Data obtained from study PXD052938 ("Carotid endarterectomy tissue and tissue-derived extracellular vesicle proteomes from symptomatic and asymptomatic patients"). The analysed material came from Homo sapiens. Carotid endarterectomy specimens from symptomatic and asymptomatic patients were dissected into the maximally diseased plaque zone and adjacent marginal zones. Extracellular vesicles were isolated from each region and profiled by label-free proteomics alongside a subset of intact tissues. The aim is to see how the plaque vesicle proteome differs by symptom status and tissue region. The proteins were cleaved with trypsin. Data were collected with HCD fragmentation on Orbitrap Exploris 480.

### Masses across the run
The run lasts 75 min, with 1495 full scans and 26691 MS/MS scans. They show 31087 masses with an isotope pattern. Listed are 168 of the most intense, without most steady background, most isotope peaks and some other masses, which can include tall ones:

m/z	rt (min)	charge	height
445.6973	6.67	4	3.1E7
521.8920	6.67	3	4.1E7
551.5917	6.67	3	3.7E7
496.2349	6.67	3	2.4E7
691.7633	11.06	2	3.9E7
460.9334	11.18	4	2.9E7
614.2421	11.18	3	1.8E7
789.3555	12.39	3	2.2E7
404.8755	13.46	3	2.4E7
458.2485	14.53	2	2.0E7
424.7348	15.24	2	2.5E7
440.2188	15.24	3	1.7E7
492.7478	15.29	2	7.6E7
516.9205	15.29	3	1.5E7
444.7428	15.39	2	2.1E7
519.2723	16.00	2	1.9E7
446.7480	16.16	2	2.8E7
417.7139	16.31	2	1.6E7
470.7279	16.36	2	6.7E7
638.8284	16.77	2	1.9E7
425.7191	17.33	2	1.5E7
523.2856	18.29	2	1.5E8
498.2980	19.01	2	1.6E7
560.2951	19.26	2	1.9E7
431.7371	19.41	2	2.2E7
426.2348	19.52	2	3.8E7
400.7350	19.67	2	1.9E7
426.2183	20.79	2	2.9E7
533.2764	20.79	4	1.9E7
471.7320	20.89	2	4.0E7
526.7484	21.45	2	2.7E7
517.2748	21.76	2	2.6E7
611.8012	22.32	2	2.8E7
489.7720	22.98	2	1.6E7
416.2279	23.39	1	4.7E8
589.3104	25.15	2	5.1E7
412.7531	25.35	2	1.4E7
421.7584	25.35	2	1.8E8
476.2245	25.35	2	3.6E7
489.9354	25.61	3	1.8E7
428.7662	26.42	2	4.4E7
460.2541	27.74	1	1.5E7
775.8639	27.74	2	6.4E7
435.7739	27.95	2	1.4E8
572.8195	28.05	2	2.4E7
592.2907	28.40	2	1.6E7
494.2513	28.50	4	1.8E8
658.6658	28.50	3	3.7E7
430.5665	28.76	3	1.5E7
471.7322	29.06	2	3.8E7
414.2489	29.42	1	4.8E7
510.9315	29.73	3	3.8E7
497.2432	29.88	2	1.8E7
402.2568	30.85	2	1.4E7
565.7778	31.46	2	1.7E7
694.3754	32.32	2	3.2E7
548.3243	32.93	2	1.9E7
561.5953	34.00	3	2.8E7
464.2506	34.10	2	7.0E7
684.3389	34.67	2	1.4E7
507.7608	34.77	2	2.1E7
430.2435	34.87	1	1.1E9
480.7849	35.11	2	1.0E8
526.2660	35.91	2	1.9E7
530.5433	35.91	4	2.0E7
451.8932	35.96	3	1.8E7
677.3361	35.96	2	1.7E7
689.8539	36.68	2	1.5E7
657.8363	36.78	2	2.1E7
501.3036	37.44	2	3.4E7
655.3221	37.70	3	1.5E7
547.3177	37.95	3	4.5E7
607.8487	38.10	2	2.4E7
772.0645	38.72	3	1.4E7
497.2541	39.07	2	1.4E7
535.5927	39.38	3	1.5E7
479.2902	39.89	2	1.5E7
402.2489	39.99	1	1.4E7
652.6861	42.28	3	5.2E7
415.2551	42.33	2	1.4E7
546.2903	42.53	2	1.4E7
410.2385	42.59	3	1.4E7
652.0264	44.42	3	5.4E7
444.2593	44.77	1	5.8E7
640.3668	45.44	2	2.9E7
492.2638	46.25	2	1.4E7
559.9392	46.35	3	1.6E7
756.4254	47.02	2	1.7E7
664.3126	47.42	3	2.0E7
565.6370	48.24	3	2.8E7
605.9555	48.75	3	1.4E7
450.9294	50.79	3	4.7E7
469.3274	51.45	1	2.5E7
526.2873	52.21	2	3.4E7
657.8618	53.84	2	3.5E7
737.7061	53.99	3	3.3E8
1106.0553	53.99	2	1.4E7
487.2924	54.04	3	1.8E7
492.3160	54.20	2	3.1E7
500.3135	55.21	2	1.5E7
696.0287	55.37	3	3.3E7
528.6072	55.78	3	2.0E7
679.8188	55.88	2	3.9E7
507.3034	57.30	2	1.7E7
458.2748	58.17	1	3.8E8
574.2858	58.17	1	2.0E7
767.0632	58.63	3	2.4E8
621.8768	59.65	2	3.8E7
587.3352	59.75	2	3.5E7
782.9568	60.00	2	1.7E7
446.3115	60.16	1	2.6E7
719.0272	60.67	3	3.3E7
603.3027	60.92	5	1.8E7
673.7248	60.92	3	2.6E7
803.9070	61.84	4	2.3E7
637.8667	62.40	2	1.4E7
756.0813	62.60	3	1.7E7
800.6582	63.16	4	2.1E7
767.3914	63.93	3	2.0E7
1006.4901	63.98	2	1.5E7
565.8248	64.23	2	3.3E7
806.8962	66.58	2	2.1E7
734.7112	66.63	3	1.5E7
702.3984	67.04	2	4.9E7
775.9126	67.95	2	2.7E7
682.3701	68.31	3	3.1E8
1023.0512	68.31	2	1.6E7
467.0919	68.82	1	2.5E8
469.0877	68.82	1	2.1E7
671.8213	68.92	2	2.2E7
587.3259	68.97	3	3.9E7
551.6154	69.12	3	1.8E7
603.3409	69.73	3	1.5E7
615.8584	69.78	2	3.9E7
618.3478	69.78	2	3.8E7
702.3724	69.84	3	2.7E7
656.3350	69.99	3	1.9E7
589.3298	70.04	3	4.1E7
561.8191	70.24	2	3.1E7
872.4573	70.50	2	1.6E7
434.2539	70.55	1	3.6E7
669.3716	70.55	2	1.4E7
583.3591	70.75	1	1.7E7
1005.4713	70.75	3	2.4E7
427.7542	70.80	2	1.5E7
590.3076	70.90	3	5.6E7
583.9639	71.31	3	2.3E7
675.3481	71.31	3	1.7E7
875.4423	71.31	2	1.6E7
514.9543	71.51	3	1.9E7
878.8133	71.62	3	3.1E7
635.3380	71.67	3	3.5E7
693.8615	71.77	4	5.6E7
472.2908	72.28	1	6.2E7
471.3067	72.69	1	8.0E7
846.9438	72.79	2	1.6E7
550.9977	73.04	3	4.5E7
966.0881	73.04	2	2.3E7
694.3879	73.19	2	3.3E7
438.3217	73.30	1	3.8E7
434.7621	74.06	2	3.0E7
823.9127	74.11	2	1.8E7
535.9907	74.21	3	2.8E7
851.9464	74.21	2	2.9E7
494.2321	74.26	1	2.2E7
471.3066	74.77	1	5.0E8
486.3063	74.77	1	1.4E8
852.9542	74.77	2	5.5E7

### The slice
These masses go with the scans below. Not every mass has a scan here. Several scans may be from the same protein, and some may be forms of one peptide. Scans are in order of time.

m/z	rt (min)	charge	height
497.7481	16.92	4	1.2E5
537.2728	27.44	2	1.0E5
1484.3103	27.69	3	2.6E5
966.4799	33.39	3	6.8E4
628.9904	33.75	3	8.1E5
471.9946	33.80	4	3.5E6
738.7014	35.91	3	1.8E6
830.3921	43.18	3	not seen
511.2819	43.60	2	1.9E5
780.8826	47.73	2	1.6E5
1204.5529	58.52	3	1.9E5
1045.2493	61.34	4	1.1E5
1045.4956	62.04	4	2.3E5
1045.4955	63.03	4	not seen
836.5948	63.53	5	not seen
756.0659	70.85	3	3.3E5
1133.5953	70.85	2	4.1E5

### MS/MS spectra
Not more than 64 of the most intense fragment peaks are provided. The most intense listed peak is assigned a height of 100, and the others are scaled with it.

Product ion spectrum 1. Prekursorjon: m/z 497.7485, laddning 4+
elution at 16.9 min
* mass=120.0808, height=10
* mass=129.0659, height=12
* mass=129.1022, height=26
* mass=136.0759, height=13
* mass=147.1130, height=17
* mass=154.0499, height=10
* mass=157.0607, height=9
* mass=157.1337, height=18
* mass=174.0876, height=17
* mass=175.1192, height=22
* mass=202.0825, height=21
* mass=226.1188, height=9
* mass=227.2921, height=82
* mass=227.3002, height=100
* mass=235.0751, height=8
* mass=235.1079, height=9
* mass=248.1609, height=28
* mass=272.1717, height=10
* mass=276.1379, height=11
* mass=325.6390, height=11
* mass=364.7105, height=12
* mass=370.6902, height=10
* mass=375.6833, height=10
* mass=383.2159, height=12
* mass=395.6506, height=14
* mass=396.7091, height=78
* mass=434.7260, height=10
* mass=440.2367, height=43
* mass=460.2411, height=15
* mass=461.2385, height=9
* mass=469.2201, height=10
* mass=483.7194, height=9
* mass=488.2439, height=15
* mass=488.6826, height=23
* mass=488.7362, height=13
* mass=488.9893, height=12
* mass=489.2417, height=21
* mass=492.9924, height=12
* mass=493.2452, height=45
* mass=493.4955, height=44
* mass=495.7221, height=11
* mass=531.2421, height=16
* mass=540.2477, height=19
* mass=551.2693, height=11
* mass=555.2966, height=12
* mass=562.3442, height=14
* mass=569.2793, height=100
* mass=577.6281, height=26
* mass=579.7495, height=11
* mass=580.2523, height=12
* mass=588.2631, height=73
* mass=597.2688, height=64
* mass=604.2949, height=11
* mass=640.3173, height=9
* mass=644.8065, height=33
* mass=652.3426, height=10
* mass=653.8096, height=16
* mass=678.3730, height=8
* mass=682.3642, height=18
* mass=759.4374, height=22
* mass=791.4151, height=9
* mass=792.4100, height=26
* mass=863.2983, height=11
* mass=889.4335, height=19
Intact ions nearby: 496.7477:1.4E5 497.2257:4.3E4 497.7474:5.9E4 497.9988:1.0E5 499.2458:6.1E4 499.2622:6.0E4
Rank 1: EQHEQREAANLLEGHAR
P(correct): 0.99
Peak assignments: 175.1192 is y1; 383.2159 is y3; 440.2367 is y4; 569.2793 is y5; 682.3642 is y6; 577.6281 is y15+++; 540.2477 is b9++; 597.2688 is b10++; 653.8096 is b11++; 551.2693 is y5-H2O; 276.1379 is y5-H2O++; 495.7221 is b8-H2O++; 531.2421 is b9-H2O++; 588.2631 is b10-H2O++; 644.8065 is b11-H2O++; 493.2452 is prec-H2O++++; 493.4955 is prec-NH3++++

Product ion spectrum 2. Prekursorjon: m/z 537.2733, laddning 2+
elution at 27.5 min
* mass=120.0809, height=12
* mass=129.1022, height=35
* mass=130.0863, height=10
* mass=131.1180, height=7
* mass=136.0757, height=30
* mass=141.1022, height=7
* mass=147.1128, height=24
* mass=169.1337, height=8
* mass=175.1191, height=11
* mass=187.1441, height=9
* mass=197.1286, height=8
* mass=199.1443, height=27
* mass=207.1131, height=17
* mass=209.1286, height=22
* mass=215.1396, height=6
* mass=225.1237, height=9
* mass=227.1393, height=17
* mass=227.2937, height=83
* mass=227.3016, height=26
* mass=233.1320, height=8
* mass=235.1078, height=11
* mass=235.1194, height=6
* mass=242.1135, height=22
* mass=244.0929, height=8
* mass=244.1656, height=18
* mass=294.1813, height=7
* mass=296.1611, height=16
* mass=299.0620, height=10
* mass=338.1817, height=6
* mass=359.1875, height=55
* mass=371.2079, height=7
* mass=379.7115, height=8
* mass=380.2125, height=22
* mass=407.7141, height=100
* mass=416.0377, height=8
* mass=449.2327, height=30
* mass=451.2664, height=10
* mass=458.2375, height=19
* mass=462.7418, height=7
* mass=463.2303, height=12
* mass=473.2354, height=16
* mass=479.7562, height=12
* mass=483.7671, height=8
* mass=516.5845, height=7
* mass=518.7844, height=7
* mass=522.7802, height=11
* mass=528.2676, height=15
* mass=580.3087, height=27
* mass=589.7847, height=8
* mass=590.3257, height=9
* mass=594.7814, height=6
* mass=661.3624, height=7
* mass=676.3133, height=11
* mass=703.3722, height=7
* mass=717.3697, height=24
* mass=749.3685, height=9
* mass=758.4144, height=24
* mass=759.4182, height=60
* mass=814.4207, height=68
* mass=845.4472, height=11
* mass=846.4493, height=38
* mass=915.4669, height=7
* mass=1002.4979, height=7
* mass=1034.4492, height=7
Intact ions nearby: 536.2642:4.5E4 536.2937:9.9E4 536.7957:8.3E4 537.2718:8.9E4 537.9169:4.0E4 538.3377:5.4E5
Rank 1: ASTPHELYR
P(correct): 0.99
Peak assignments: 175.1191 is y1; 338.1817 is y2; 451.2664 is y3; 580.3087 is y4; 717.3697 is y5; 359.1875 is y5++; 814.4207 is y6; 407.7141 is y6++; 915.4669 is y7; 458.2375 is y7++; 1002.4979 is y8; 449.2327 is y7-H2O++; 242.1135 is b3-H2O; 528.2676 is prec-H2O++; 136.0757 is imm. Y

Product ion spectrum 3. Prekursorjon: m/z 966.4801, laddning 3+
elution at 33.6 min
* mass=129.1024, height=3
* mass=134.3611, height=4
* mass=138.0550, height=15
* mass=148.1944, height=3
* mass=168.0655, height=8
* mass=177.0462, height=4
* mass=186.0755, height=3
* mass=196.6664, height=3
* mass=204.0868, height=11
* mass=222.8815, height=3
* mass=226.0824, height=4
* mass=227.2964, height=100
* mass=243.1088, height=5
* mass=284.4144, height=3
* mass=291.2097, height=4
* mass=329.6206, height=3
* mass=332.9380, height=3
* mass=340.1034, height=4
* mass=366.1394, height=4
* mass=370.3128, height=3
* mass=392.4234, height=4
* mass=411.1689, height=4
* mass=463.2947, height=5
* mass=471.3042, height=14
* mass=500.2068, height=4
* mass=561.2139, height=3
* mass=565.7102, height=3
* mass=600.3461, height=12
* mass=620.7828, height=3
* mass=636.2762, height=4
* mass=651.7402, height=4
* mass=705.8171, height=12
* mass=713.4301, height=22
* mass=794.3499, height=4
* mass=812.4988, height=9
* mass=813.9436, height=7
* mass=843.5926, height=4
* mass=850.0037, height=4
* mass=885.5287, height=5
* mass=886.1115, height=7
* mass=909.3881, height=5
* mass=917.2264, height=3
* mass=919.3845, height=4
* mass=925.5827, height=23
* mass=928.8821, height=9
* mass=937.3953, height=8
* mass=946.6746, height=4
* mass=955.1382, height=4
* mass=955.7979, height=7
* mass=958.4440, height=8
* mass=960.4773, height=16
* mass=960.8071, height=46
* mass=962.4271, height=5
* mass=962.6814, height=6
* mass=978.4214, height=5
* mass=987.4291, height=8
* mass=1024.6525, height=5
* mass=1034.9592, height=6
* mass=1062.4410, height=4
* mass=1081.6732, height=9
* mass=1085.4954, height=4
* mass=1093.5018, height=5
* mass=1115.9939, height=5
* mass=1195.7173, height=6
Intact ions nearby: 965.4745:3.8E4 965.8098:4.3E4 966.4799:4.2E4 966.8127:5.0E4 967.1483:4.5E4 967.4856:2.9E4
Rank 1: QNPSTREAEEETTNDNGVLVLEPARK
P(correct): 0.90
Peak assignments: 471.3042 is y4; 600.3461 is y5; 713.4301 is y6; 812.4988 is y7; 925.5827 is y8; 463.2947 is y8++; 1024.6525 is y9; 1081.6732 is y10; 1195.7173 is y11; 813.9436 is y15++; 243.1088 is b2; 636.2762 is b11++; 794.3499 is b14++; 937.3953 is b17++; 129.1024 is y1-H2O; 226.0824 is b2-NH3; 928.8821 is b17-NH3++; 978.4214 is b18-NH3++; 1034.9592 is b19-NH3++; 960.4773 is prec-H2O+++; 960.8071 is prec-NH3+++

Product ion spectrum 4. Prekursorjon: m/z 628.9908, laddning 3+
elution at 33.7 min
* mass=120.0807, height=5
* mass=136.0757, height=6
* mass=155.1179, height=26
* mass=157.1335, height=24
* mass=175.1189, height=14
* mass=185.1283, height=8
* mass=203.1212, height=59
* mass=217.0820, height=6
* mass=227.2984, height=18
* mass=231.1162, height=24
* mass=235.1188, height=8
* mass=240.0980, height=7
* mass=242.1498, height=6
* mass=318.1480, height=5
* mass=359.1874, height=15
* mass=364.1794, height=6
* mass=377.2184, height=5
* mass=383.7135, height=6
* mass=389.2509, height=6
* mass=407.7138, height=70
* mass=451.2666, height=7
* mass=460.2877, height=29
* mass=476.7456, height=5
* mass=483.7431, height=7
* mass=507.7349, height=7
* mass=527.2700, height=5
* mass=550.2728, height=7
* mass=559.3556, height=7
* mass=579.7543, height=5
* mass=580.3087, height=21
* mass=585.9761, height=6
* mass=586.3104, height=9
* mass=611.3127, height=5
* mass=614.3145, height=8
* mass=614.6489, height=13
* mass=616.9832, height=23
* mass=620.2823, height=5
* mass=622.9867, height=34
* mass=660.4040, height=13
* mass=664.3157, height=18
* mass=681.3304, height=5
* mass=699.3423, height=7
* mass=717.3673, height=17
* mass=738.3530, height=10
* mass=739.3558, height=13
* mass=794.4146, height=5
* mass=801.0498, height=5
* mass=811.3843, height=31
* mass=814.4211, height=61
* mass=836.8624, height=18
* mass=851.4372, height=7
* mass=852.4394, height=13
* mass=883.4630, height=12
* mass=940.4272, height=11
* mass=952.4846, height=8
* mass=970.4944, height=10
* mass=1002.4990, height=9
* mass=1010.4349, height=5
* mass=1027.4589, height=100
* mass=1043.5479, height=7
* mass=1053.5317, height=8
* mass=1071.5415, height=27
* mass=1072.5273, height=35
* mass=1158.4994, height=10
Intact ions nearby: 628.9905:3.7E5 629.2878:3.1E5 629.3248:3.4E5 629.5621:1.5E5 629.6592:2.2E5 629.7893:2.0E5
Against scan 2, this peptide measures about 811.42 Da heavier. The peaks in common include scan 2's y1, y3, y4, y5, y5++, y6, y6++ and y8.
Rank 1: EQGLRDIASTPHELYR
P(correct): 0.99
Peak assignments: 175.1189 is y1; 451.2666 is y3; 580.3087 is y4; 717.3673 is y5; 359.1874 is y5++; 814.4211 is y6; 407.7138 is y6++; 1002.4990 is y8; 585.9761 is y15+++; 699.3423 is b6; 883.4630 is b8; 970.4944 is b9; 1071.5415 is b10; 240.0980 is b2-H2O; 681.3304 is b6-H2O; 794.4146 is b7-H2O; 952.4846 is b9-H2O; 476.7456 is b9-H2O++; 1053.5317 is b10-H2O; 527.2700 is b10-H2O++; 1043.5479 is a10; 622.9867 is prec-H2O+++; 136.0757 is imm. Y; 586.3104 is y15+++ isotope

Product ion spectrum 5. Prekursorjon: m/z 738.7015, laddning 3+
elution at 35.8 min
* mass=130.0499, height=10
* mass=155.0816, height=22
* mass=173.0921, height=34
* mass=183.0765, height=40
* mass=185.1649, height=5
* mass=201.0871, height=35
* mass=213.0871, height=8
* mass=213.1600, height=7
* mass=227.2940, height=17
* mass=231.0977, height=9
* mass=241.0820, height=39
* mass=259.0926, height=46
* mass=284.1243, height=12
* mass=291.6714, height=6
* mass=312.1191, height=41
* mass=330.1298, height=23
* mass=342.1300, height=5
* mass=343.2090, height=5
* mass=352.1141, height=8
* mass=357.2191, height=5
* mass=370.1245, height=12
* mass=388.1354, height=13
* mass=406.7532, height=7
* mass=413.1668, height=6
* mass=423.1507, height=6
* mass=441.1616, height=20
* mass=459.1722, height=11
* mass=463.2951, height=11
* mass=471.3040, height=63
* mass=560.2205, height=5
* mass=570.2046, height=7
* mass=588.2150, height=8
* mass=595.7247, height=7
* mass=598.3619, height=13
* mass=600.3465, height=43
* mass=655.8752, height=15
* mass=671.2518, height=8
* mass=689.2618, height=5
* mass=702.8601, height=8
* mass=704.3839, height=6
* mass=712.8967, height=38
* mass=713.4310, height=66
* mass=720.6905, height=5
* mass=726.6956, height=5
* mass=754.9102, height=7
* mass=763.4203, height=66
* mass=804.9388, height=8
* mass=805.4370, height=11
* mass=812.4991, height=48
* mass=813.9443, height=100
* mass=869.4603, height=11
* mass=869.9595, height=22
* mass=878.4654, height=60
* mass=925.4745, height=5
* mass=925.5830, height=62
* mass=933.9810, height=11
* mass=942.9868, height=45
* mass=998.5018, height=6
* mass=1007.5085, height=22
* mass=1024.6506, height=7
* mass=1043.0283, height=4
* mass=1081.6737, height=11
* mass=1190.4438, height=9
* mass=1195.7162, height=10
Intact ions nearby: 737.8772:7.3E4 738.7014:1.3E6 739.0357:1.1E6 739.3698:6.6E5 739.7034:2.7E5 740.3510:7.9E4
Against scan 3, the neutral mass is about 683.34 Da lighter. The peaks in common include scan 3's y6, y7, y8, y8++, y9, y10, y11 and y15++.
Rank 1: EAEEETTNDNGVLVLEPARK
P(correct): 0.99
Peak assignments: 471.3040 is y4; 600.3465 is y5; 713.4310 is y6; 357.2191 is y6++; 812.4991 is y7; 406.7532 is y7++; 925.5830 is y8; 463.2951 is y8++; 1024.6506 is y9; 1081.6737 is y10; 1195.7162 is y11; 598.3619 is y11++; 655.8752 is y12++; 712.8967 is y13++; 763.4203 is y14++; 813.9443 is y15++; 878.4654 is y16++; 942.9868 is y17++; 1007.5085 is y18++; 1043.0283 is y19++; 201.0871 is b2; 330.1298 is b3; 459.1722 is b4; 588.2150 is b5; 689.2618 is b6; 1190.4438 is b11; 291.6714 is y5-H2O++; 704.3839 is y13-NH3++; 754.9102 is y14-NH3++; 804.9388 is y15-H2O++; 805.4370 is y15-NH3++; 869.4603 is y16-H2O++; 869.9595 is y16-NH3++; 933.9810 is y17-H2O++; 998.5018 is y18-H2O++; 183.0765 is b2-H2O; 312.1191 is b3-H2O; 441.1616 is b4-H2O; 570.2046 is b5-H2O; 671.2518 is b6-H2O; 173.0921 is a2; 560.2205 is a5; 185.1649 is VL-CO internal; 213.0871 is ET-H2O internal; 213.1600 is VL internal; 231.0977 is ET internal; 241.0820 is EE-H2O internal; 259.0926 is EE internal; 370.1245 is EEE-H2O internal; 388.1354 is EEE internal

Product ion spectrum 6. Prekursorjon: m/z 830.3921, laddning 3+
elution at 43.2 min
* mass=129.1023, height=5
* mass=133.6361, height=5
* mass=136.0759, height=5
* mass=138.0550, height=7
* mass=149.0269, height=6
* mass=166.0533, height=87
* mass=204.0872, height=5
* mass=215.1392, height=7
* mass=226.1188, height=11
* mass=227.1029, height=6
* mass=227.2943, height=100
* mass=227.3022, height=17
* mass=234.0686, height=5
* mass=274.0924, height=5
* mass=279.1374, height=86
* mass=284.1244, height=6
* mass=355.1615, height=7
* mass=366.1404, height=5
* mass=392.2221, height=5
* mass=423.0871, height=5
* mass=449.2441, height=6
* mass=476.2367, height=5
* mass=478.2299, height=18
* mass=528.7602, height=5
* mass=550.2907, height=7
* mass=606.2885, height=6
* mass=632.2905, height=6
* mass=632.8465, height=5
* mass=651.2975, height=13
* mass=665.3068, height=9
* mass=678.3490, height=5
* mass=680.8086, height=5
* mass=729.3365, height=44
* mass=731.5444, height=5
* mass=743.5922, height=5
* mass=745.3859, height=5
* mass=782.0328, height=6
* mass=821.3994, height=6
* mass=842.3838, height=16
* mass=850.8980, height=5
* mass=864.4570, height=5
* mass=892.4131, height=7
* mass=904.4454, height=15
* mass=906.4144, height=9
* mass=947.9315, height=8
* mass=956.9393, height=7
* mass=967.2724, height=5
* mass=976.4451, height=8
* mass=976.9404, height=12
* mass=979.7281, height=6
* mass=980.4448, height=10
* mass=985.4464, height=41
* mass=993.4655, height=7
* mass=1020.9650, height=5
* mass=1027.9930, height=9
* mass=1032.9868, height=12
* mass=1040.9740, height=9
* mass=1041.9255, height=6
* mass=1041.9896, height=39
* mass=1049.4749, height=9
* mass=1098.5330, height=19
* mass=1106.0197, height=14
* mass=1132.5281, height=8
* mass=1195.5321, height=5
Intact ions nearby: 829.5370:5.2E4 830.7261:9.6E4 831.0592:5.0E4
Rank 1: GAPPPGEPGLSHSGSEQPEQTGLLM(+15.99)
P(correct): 0.90
Peak assignments: 166.0533 is y1; 279.1374 is y2; 392.2221 is y3; 449.2441 is y4; 550.2907 is y5; 678.3490 is y6; 904.4454 is y8; 1132.5281 is y22++; 226.1188 is b3; 606.2885 is b7; 729.3365 is b16++; 906.4144 is b19++; 1020.9650 is b21++; 1049.4749 is b22++; 1106.0197 is b23++; 215.1392 is y2-CH4SO; 1040.9740 is b22-NH3++; 284.1244 is PGE internal; 355.1615 is EQP internal; 478.2299 is PPPGE internal

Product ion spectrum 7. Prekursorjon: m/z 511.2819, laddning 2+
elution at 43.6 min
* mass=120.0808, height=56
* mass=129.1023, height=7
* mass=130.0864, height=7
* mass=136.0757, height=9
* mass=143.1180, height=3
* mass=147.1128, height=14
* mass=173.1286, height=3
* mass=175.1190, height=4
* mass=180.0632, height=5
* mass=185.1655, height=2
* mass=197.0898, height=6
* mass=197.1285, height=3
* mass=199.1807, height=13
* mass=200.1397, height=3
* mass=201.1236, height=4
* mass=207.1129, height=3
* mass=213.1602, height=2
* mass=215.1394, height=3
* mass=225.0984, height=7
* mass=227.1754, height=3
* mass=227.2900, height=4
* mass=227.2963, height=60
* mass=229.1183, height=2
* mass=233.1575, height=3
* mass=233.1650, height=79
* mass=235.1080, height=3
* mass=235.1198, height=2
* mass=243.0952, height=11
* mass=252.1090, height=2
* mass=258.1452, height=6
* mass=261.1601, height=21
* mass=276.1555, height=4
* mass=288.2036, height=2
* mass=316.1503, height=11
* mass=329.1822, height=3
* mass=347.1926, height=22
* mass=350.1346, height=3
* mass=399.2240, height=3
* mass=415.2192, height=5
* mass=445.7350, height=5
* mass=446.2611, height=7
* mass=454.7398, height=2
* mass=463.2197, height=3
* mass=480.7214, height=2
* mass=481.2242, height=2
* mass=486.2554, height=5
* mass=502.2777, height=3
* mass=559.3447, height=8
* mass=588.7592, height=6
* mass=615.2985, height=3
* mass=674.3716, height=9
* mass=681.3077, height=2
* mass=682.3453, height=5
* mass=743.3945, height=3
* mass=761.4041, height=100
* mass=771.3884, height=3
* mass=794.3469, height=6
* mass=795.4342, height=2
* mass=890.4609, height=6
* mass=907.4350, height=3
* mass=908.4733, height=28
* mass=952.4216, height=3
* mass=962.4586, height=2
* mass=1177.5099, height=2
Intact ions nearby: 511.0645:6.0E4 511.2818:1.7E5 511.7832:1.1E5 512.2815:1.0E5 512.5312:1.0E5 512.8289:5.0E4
Rank 1: LFSDLVAEK
P(correct): 0.99
Peak assignments: 147.1128 is y1; 276.1555 is y2; 347.1926 is y3; 446.2611 is y4; 559.3447 is y5; 674.3716 is y6; 761.4041 is y7; 908.4733 is y8; 454.7398 is y8++; 261.1601 is b2; 463.2197 is b4; 129.1023 is y1-H2O; 130.0864 is y1-NH3; 258.1452 is y2-H2O; 329.1822 is y3-H2O; 743.3945 is y7-H2O; 890.4609 is y8-H2O; 445.7350 is y8-H2O++; 233.1650 is a2; 502.2777 is prec-H2O++; 185.1655 is LV-CO internal; 201.1236 is DL-CO internal; 207.1129 is FS-CO internal; 213.1602 is LV internal; 229.1183 is DL internal; 235.1080 is FS internal; 316.1503 is SDL internal; 350.1346 is FSD internal; 399.2240 is DLVA internal; 415.2192 is SDLV internal; 120.0808 is imm. F

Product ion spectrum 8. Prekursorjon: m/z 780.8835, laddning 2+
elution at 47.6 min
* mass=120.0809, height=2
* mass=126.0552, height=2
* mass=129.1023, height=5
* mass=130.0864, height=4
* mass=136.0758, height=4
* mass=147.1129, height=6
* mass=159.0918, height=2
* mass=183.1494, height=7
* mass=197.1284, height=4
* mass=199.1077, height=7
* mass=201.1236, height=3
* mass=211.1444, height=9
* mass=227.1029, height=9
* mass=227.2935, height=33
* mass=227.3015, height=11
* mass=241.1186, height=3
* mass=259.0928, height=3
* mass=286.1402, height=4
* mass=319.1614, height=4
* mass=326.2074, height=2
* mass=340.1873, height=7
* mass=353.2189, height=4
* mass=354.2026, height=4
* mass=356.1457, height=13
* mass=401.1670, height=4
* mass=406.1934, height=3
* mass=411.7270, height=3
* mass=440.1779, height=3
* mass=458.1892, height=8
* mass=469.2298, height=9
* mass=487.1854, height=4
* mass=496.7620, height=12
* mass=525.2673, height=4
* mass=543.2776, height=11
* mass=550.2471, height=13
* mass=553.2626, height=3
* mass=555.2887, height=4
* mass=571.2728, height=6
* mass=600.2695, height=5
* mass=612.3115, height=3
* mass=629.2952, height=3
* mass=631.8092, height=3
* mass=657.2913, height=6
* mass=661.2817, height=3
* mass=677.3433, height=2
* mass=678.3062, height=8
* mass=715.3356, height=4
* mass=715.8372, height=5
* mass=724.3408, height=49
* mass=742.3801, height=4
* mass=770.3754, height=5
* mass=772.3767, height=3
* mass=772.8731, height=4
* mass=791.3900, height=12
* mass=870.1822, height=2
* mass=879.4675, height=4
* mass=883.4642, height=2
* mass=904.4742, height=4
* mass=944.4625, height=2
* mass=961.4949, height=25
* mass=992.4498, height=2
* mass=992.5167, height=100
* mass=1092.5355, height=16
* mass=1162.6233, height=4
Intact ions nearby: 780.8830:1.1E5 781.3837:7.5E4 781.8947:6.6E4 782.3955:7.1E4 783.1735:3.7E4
Rank 1: LPEEMGLLQGSSGDK
P(correct): 0.99
Peak assignments: 147.1129 is y1; 319.1614 is y3; 406.1934 is y4; 550.2471 is y6; 678.3062 is y7; 791.3900 is y8; 904.4742 is y9; 961.4949 is y10; 1092.5355 is y11; 724.3408 is y14++; 211.1444 is b2; 340.1873 is b3; 469.2298 is b4; 600.2695 is b5; 657.2913 is b6; 770.3754 is b7; 883.4642 is b8; 129.1023 is y1-H2O; 130.0864 is y1-NH3; 661.2817 is y7-NH3; 944.4625 is y10-NH3; 715.3356 is y14-H2O++; 183.1494 is a2; 629.2952 is a6; 742.3801 is a7; 772.3767 is prec-NH3++; 199.1077 is PE-CO internal; 227.1029 is PE internal; 259.0928 is EE internal; 356.1457 is PEE internal; 487.1854 is PEEM internal; 715.8372 is y14-H2O++ isotope; 772.8731 is prec-NH3++ isotope

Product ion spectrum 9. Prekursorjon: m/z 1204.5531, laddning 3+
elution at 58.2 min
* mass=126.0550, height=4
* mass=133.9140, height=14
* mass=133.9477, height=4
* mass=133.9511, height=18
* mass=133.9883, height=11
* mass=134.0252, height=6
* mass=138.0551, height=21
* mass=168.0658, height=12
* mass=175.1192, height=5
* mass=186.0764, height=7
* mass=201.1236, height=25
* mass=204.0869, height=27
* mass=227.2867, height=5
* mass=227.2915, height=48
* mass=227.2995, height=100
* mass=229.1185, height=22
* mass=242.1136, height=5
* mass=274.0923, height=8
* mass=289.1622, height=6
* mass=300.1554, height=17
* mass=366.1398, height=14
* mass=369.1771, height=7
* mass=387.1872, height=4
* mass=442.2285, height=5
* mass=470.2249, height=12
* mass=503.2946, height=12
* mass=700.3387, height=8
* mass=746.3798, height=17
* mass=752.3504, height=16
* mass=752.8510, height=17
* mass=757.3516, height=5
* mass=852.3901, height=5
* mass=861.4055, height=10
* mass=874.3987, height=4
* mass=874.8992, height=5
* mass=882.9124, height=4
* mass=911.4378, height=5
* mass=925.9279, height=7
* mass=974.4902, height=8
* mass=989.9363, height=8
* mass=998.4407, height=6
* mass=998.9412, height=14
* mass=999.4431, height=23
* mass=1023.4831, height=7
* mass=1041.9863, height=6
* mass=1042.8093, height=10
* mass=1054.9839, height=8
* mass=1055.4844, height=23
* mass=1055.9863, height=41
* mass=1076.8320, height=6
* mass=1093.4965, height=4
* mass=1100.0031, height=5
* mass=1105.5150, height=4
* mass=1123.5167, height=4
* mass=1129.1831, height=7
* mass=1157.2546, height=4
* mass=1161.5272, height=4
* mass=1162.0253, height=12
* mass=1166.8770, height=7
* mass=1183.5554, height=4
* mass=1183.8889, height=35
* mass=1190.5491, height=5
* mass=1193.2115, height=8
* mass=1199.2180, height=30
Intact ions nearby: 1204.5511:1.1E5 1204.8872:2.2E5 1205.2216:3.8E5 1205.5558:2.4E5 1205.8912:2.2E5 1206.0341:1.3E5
Rank 1: DIASTPHELYRN(+0.98)DYATM(+15.99)LPDSTEIDQDTINR
P(correct): 0.80
Peak assignments: 175.1192 is y1; 289.1622 is y2; 503.2946 is y4; 746.3798 is y6; 861.4055 is y7; 974.4902 is y8; 752.3504 is y13++; 229.1185 is b2; 300.1554 is b3; 387.1872 is b4; 757.3516 is b13++; 874.3987 is b15++; 998.4407 is b17++; 1054.9839 is b18++; 369.1771 is b4-H2O; 470.2249 is b5-H2O; 989.9363 is b17-NH3++; 201.1236 is a2; 752.8510 is y13++ isotope; 874.8992 is b15++ isotope

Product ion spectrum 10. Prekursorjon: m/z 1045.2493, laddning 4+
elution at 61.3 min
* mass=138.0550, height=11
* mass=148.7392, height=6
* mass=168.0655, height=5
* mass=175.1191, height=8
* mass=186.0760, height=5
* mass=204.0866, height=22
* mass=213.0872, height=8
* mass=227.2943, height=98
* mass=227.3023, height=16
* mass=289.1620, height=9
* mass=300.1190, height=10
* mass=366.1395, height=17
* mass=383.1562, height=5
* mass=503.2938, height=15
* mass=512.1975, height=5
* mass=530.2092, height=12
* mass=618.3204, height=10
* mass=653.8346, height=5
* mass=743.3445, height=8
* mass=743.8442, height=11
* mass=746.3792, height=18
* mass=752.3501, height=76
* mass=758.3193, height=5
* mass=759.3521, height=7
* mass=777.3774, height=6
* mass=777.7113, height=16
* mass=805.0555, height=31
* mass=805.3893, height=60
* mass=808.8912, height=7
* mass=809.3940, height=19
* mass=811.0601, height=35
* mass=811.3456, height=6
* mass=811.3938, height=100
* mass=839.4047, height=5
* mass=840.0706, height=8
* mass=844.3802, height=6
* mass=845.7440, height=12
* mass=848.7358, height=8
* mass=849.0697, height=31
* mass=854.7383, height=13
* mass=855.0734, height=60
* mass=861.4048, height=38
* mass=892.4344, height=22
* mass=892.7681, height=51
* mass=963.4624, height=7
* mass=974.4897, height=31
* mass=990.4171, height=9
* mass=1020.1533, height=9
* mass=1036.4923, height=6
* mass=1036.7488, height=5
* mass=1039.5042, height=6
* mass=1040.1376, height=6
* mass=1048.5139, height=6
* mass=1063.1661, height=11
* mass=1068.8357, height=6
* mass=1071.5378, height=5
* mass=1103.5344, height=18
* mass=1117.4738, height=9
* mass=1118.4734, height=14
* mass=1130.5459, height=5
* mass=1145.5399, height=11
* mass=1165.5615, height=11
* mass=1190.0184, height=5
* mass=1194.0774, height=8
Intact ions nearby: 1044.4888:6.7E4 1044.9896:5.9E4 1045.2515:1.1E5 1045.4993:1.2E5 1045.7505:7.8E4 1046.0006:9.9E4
Rank 1: EQGLRDIASTPHELYRNDYATMLPDSTEIDQDTINR
P(correct): 0.90
Peak assignments: 175.1191 is y1; 289.1620 is y2; 503.2938 is y4; 618.3204 is y5; 746.3792 is y6; 861.4048 is y7; 974.4897 is y8; 1103.5344 is y9; 752.3501 is y13++; 808.8912 is y14++; 1036.4923 is y26+++; 1071.5378 is b10; 1048.5139 is b18++; 1165.5615 is b20++; 777.3774 is b20+++; 811.0601 is b21+++; 854.7383 is b22+++; 892.4344 is b23+++; 1068.8357 is b28+++; 844.3802 is y7-NH3; 743.3445 is y13-H2O++; 1039.5042 is b18-H2O++; 300.1190 is PDS internal; 530.2092 is PDSTE internal; 743.8442 is y13-H2O++ isotope; 811.3938 is b21+++ isotope; 892.7681 is b23+++ isotope

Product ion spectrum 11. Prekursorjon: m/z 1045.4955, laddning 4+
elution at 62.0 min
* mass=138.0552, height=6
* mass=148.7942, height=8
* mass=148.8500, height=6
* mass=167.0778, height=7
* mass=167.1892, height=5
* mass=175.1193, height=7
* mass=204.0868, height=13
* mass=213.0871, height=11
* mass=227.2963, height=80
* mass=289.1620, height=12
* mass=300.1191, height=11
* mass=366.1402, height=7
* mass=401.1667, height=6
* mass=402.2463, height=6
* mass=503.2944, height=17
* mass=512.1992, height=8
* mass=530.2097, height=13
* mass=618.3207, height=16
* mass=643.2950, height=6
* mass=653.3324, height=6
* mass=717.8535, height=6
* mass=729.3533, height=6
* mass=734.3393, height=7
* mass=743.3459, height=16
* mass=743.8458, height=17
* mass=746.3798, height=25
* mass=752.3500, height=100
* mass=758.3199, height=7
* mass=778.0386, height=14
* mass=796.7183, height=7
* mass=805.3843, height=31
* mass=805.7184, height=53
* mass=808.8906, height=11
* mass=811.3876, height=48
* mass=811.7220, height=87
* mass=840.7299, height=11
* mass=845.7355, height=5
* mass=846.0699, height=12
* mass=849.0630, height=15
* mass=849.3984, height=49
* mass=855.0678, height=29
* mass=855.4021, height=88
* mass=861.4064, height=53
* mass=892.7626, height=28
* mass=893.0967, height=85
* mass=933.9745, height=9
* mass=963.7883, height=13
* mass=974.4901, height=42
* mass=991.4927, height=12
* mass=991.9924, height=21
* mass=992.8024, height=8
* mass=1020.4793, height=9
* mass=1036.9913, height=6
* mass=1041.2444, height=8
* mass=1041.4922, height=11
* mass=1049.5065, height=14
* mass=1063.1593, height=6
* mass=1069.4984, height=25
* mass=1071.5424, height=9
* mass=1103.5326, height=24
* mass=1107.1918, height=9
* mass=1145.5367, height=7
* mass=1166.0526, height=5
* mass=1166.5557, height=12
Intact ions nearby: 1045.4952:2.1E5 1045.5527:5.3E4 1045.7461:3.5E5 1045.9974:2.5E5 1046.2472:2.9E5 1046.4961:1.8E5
Relative to scan 10, this peptide measures about 0.98 Da heavier. Shared peaks include scan 10's y4, y5, y6, y7, y8, y9, y13++ and y14++. Shifted by that mass, divided by the ion's charge: that scan's b20++ to 1166.0526, b21+++ to 811.3876, b22+++ to 855.0678, b23+++ to 892.7626.
Rank 1: EQGLRDIASTPHELYRN(+0.98)DYATMLPDSTEIDQDTINR
P(correct): 0.95
Peak assignments: 175.1193 is y1; 289.1620 is y2; 402.2463 is y3; 503.2944 is y4; 618.3207 is y5; 746.3798 is y6; 861.4064 is y7; 974.4901 is y8; 1103.5326 is y9; 752.3500 is y13++; 808.8906 is y14++; 1071.5424 is b10; 653.3324 is b12++; 717.8535 is b13++; 933.9745 is b16++; 991.4927 is b17++; 1166.0526 is b20++; 811.3876 is b21+++; 855.0678 is b22+++; 892.7626 is b23+++; 729.3533 is y6-NH3; 743.3459 is y13-H2O++; 1041.2444 is prec-NH3++++; 300.1191 is PDS internal; 401.1667 is PDST internal; 530.2097 is PDSTE internal; 643.2950 is PDSTEI internal; 743.8458 is y13-H2O++ isotope; 811.7220 is b21+++ isotope; 855.4021 is b22+++ isotope; 893.0967 is b23+++ isotope; 991.9924 is b17++ isotope; 1041.4922 is prec-NH3++++ isotope; 1166.5557 is b20++ isotope

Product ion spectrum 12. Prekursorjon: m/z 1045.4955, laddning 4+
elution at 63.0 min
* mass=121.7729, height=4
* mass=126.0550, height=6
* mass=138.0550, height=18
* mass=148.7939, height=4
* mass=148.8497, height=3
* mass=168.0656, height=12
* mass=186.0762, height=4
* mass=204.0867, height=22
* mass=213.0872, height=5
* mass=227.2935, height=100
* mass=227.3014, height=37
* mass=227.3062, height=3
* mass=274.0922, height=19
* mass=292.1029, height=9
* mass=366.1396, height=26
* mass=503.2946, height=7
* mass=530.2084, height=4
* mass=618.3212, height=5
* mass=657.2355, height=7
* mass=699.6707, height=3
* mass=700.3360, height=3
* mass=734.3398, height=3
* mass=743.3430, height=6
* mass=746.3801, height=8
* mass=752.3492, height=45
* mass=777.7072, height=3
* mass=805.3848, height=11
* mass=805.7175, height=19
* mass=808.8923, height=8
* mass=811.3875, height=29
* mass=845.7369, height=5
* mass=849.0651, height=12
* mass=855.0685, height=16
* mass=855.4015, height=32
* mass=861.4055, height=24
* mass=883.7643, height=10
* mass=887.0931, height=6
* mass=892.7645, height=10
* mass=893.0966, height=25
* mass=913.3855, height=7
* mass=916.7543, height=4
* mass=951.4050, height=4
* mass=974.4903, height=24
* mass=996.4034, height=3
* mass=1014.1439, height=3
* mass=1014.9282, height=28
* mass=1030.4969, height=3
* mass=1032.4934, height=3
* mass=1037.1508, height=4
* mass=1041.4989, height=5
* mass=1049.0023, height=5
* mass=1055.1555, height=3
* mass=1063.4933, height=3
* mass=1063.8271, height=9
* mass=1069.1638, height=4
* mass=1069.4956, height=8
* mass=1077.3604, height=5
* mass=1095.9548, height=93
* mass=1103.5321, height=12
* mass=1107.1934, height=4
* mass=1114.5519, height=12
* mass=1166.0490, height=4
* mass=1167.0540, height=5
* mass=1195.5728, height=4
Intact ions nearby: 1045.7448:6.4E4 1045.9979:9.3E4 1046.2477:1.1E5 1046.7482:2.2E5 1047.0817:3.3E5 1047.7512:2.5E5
Rank 1: EQ(+0.98)GLRDIASTPHELYRNDYATMLPDSTEIDQDTINR
P(correct): 0.45
Next best: EQGLRDIASTPHELYRN(+0.98)DYATMLPDSTEIDQDTINR (prob. 0.35)
Localization is not certain.
Peak assignments (first sequence): 503.2946 is y4; 618.3212 is y5; 746.3801 is y6; 861.4055 is y7; 974.4903 is y8; 1103.5321 is y9; 752.3492 is y13++; 808.8923 is y14++; 1049.0023 is b18++; 699.6707 is b18+++; 1166.0490 is b20++; 777.7072 is b20+++; 811.3875 is b21+++; 855.0685 is b22+++; 892.7645 is b23+++; 1069.1638 is b28+++; 743.3430 is y13-H2O++; 530.2084 is PDSTE internal; 855.4015 is b22+++ isotope; 893.0966 is b23+++ isotope; 1069.4956 is b28+++ isotope

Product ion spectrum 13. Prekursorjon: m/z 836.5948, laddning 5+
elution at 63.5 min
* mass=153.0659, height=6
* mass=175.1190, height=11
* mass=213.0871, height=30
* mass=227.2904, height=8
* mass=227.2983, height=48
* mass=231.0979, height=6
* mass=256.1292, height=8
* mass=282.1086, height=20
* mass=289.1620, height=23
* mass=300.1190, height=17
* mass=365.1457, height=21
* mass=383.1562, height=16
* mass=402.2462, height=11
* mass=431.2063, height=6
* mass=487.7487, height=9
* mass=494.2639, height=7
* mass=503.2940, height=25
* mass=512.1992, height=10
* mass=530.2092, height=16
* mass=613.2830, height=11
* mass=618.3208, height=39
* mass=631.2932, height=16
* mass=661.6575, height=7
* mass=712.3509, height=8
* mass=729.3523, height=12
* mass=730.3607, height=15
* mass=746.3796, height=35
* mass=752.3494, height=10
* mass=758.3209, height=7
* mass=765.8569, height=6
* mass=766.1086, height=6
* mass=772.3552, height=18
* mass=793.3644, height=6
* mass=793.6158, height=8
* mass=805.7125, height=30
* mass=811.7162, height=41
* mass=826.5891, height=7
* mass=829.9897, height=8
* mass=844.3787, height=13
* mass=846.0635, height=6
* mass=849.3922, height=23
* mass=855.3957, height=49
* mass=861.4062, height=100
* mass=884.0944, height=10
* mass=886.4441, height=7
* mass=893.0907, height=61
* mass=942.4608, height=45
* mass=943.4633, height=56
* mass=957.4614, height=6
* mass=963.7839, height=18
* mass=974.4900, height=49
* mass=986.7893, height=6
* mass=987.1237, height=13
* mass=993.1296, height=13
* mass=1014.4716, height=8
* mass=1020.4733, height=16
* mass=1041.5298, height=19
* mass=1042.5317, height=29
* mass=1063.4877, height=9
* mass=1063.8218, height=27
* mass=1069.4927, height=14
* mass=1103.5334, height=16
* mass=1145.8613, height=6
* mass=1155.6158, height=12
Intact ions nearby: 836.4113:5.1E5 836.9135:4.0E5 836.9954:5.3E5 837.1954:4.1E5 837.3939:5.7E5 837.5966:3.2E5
Same neutral mass as scan 11, in a different charge state, but 2 min later. Recurring here: scan 11's y3, y4, y5, y6, y7, y8, y9 and y13++.
Rank 1: EQGLRDIASTPHELYRN(+0.98)DYATMLPDSTEIDQDTINR
P(correct): 0.50
Next best: EQ(+0.98)GLRDIASTPHELYRNDYATMLPDSTEIDQDTINR (prob. 0.25); EQGLRDIASTPHELYRNDYATMLPDSTEIDQDTINR via the M+1 peak (prob. 0.05)
Peak assignments (first sequence): 175.1190 is y1; 289.1620 is y2; 402.2462 is y3; 503.2940 is y4; 618.3208 is y5; 746.3796 is y6; 861.4062 is y7; 431.2063 is y7++; 974.4900 is y8; 487.7487 is y8++; 1103.5334 is y9; 752.3494 is y13++; 729.3523 is y6-NH3; 844.3787 is y7-NH3; 957.4614 is y8-NH3; 282.1086 is PDS-H2O internal; 300.1190 is PDS internal; 530.2092 is PDSTE internal

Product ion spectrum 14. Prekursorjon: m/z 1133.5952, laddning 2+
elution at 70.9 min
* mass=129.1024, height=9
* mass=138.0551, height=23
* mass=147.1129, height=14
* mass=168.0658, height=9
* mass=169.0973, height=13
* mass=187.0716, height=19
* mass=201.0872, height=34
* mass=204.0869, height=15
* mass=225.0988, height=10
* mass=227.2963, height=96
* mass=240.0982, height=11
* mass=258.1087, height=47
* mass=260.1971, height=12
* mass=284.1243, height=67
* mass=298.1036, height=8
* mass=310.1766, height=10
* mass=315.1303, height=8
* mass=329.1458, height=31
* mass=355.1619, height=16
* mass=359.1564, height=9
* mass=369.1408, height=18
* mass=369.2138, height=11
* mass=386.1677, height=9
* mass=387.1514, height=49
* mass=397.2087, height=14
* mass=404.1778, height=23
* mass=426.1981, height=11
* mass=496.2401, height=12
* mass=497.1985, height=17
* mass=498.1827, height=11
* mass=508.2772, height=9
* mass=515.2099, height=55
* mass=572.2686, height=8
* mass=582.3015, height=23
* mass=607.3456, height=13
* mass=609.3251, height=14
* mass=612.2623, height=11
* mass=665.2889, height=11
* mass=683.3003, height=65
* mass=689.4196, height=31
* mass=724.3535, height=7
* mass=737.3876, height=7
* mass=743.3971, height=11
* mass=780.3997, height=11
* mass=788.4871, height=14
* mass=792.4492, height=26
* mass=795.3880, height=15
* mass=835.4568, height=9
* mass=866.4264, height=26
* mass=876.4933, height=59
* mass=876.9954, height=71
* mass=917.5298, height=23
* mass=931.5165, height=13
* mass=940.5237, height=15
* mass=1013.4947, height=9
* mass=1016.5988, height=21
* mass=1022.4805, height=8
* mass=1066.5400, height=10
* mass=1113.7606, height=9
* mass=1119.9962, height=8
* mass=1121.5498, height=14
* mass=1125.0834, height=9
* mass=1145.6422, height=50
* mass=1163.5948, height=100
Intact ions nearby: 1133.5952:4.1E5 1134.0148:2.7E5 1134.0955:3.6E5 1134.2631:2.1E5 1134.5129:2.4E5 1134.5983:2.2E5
Rank 1: GEAEQPAPELVEVEVGSTALLK
P(correct): 0.99
Peak assignments: 147.1129 is y1; 260.1971 is y2; 689.4196 is y7; 788.4871 is y8; 917.5298 is y9; 1016.5988 is y10; 1145.6422 is y11; 792.4492 is y15++; 876.4933 is y17++; 940.5237 is y18++; 187.0716 is b2; 258.1087 is b3; 387.1514 is b4; 515.2099 is b5; 612.2623 is b6; 683.3003 is b7; 1022.4805 is b10; 1121.5498 is b11; 129.1024 is y1-H2O; 931.5165 is y18-H2O++; 240.0982 is b3-H2O; 369.1408 is b4-H2O; 497.1985 is b5-H2O; 498.1827 is b5-NH3; 665.2889 is b7-H2O; 359.1564 is a4; 1125.0834 is prec-NH3++; 169.0973 is PA internal; 201.0872 is EA internal; 329.1458 is AEQ internal; 355.1619 is EQP internal; 426.1981 is AEQP internal; 508.2772 is PAPEL internal; 607.3456 is PAPELV internal; 876.9954 is y17++ isotope

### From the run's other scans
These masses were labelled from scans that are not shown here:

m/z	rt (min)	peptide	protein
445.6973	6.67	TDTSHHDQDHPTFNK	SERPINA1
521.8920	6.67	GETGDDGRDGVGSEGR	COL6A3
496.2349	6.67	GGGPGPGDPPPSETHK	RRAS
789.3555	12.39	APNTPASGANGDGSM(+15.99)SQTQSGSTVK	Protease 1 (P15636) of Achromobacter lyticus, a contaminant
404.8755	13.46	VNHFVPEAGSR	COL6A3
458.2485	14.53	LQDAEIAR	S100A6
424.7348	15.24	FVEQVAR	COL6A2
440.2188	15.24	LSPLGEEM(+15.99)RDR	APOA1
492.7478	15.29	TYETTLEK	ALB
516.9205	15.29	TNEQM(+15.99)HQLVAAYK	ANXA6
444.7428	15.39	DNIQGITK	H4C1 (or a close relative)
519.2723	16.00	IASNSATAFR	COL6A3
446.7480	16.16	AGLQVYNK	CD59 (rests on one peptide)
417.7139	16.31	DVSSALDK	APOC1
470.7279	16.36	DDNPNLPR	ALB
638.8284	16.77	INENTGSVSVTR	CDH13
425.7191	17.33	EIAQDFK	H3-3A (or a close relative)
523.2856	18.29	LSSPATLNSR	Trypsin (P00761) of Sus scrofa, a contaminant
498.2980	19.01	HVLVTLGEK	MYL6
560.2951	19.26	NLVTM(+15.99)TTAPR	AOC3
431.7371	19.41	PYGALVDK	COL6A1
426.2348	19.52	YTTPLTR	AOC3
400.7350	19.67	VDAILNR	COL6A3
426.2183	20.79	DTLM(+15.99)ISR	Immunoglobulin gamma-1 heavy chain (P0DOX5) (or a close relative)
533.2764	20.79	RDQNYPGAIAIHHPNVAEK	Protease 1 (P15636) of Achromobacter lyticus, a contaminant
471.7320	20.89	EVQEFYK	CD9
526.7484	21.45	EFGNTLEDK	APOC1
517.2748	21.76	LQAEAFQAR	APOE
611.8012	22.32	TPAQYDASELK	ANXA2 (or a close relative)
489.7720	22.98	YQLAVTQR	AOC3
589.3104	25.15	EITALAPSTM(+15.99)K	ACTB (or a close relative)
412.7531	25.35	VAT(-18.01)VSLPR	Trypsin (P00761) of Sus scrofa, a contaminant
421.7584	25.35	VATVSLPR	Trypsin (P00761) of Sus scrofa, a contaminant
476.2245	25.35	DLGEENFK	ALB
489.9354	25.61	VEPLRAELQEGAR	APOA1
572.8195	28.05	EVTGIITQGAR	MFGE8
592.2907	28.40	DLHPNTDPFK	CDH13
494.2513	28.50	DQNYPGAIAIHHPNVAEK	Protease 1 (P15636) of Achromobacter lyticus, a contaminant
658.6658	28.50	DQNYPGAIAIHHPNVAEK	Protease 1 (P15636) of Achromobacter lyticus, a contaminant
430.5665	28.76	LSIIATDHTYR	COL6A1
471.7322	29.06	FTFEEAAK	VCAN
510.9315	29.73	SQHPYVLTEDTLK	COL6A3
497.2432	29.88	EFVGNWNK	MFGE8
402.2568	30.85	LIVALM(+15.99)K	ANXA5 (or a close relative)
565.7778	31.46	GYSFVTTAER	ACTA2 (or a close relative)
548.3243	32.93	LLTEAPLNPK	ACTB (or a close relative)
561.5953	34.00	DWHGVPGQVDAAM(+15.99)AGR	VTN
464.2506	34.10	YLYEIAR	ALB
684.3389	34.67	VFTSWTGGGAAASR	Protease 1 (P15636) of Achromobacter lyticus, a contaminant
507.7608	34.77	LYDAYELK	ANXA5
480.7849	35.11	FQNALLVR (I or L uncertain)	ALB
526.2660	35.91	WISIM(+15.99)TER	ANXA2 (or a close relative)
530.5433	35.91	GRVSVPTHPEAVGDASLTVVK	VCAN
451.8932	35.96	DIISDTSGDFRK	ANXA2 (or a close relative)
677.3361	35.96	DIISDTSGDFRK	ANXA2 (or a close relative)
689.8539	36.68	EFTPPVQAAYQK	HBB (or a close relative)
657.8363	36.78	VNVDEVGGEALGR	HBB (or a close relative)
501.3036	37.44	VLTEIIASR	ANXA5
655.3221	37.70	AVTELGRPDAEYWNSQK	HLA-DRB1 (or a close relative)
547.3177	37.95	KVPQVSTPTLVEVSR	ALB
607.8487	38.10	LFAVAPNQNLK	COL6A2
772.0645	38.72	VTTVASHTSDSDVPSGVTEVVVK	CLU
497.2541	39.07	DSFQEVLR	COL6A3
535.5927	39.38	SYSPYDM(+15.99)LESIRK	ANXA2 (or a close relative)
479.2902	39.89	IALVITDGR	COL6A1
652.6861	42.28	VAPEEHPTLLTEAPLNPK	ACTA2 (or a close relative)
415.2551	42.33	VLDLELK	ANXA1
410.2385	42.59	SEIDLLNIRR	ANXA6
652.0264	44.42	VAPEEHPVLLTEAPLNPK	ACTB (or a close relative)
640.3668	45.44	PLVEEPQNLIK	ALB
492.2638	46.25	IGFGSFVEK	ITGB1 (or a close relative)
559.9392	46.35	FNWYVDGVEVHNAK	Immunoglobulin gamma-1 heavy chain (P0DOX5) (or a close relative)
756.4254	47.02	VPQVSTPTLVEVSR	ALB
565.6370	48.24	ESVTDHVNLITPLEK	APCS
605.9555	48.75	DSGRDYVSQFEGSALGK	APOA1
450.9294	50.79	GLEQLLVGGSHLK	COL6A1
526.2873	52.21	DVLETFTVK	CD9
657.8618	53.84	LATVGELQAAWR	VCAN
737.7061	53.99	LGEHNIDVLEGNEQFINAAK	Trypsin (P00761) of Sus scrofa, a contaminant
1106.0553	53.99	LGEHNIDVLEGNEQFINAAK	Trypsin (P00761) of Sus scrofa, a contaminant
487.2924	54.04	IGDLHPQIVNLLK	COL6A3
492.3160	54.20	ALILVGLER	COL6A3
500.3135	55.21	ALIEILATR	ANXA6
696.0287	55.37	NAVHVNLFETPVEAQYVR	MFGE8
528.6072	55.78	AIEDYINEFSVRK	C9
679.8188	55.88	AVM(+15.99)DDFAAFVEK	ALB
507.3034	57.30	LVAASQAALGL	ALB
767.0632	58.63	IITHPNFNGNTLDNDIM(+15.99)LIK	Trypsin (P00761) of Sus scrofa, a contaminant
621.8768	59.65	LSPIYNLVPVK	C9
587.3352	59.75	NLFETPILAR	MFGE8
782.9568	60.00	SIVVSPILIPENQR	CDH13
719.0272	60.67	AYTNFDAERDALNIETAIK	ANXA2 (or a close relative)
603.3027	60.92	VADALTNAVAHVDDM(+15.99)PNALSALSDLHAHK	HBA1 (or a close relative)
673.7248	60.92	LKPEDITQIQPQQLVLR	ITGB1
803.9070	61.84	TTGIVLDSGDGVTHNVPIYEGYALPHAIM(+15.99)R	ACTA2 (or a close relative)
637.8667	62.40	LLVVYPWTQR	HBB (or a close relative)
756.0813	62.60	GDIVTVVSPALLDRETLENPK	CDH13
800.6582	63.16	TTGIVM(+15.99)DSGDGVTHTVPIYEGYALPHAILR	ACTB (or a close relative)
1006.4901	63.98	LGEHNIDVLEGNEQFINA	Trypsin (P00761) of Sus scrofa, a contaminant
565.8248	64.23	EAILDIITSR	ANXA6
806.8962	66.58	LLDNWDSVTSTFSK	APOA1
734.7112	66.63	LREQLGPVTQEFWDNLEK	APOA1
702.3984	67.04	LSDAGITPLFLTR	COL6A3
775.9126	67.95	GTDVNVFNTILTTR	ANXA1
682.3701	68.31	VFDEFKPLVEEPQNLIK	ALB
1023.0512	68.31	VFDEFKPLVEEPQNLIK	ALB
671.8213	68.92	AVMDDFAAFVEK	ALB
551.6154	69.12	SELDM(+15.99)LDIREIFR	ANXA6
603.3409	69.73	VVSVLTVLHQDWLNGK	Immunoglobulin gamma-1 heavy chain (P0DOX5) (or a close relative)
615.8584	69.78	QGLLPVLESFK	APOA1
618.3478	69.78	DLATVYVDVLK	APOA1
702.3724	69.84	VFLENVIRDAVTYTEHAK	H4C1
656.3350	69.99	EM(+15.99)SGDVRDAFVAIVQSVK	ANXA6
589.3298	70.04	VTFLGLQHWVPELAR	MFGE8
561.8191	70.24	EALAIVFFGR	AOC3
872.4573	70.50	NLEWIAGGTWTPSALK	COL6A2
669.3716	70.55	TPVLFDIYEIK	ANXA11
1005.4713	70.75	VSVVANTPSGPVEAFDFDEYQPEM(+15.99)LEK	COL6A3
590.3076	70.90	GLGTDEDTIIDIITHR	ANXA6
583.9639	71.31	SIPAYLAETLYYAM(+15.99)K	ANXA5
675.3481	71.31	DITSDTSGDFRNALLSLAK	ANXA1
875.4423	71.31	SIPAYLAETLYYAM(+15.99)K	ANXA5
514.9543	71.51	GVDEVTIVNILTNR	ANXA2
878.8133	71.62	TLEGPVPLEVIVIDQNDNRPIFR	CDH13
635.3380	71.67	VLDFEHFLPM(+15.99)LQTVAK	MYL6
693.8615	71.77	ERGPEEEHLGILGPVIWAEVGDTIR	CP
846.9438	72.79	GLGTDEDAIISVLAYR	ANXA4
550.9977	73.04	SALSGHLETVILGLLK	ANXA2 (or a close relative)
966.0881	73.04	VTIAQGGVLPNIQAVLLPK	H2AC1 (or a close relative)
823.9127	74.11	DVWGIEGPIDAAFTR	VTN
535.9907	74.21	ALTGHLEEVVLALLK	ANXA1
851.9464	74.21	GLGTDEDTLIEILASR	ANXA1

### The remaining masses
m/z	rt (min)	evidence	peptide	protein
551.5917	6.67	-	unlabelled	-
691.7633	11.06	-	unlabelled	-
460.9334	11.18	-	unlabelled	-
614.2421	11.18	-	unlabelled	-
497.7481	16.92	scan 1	EQHEQREAANLLEGHAR	GOLIM4
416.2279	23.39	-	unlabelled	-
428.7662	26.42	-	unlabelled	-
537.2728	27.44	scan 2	ASTPHELYR	COL6A2
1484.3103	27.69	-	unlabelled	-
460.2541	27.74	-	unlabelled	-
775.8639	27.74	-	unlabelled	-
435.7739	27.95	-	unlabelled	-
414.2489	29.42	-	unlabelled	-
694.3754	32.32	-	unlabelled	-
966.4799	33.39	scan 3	QNPSTREAEEETTNDNGVLVLEPARK	MCAM
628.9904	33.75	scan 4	EQGLRDIASTPHELYR	COL6A2
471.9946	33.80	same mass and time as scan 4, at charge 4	EQGLRDIASTPHELYR	COL6A2
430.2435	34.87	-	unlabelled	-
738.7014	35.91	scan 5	EAEEETTNDNGVLVLEPARK	MCAM
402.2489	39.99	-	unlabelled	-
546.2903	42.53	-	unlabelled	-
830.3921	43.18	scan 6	GAPPPGEPGLSHSGSEQPEQTGLLM(+15.99)	BCAM
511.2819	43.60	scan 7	LFSDLVAEK	COL6A2
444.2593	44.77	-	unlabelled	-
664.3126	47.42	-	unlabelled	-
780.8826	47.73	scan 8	LPEEMGLLQGSSGDK	MCAM
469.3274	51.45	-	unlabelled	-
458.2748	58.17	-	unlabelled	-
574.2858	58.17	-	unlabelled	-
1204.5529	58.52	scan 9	DIASTPHELYRN(+0.98)DYATM(+15.99)LPDSTEIDQDTINR (uncertain)	COL6A2, if the peptide is right
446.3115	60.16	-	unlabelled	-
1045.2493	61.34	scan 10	EQGLRDIASTPHELYRNDYATMLPDSTEIDQDTINR	COL6A2
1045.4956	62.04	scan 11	EQGLRDIASTPHELYRN(+0.98)DYATMLPDSTEIDQDTINR	COL6A2
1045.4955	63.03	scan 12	EQ(+0.98)GLRDIASTPHELYRNDYATMLPDSTEIDQDTINR (only a guess)	COL6A2, if the peptide is right
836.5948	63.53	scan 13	EQGLRDIASTPHELYRN(+0.98)DYATMLPDSTEIDQDTINR (uncertain)	COL6A2, if the peptide is right
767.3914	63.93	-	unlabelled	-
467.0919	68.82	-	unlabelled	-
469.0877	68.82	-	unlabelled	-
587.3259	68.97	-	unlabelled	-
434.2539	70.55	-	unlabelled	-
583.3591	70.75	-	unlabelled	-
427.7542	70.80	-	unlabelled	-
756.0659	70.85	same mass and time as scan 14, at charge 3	GEAEQPAPELVEVEVGSTALLK	MCAM
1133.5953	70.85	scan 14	GEAEQPAPELVEVEVGSTALLK	MCAM
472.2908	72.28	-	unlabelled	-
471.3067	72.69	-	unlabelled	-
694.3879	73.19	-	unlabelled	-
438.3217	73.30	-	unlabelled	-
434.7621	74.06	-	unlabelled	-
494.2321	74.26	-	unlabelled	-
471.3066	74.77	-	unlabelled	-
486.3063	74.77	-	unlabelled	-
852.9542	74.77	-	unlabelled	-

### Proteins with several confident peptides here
- Scans 2, 4, 7, 10 and 11: 4 peptides of Collagen alpha-2(VI) chain (COL6A2, P12110). These scans cover residues 198-233 and 788-796 of its 1019 residues. Scans 9, 12 and 13 may belong here too.
- Scans 3, 5, 8 and 14: 4 peptides of Cell surface glycoprotein MUC18 (MCAM, P43121). These scans cover residues 26-47, 287-312 and 617-631 of its 646 residues.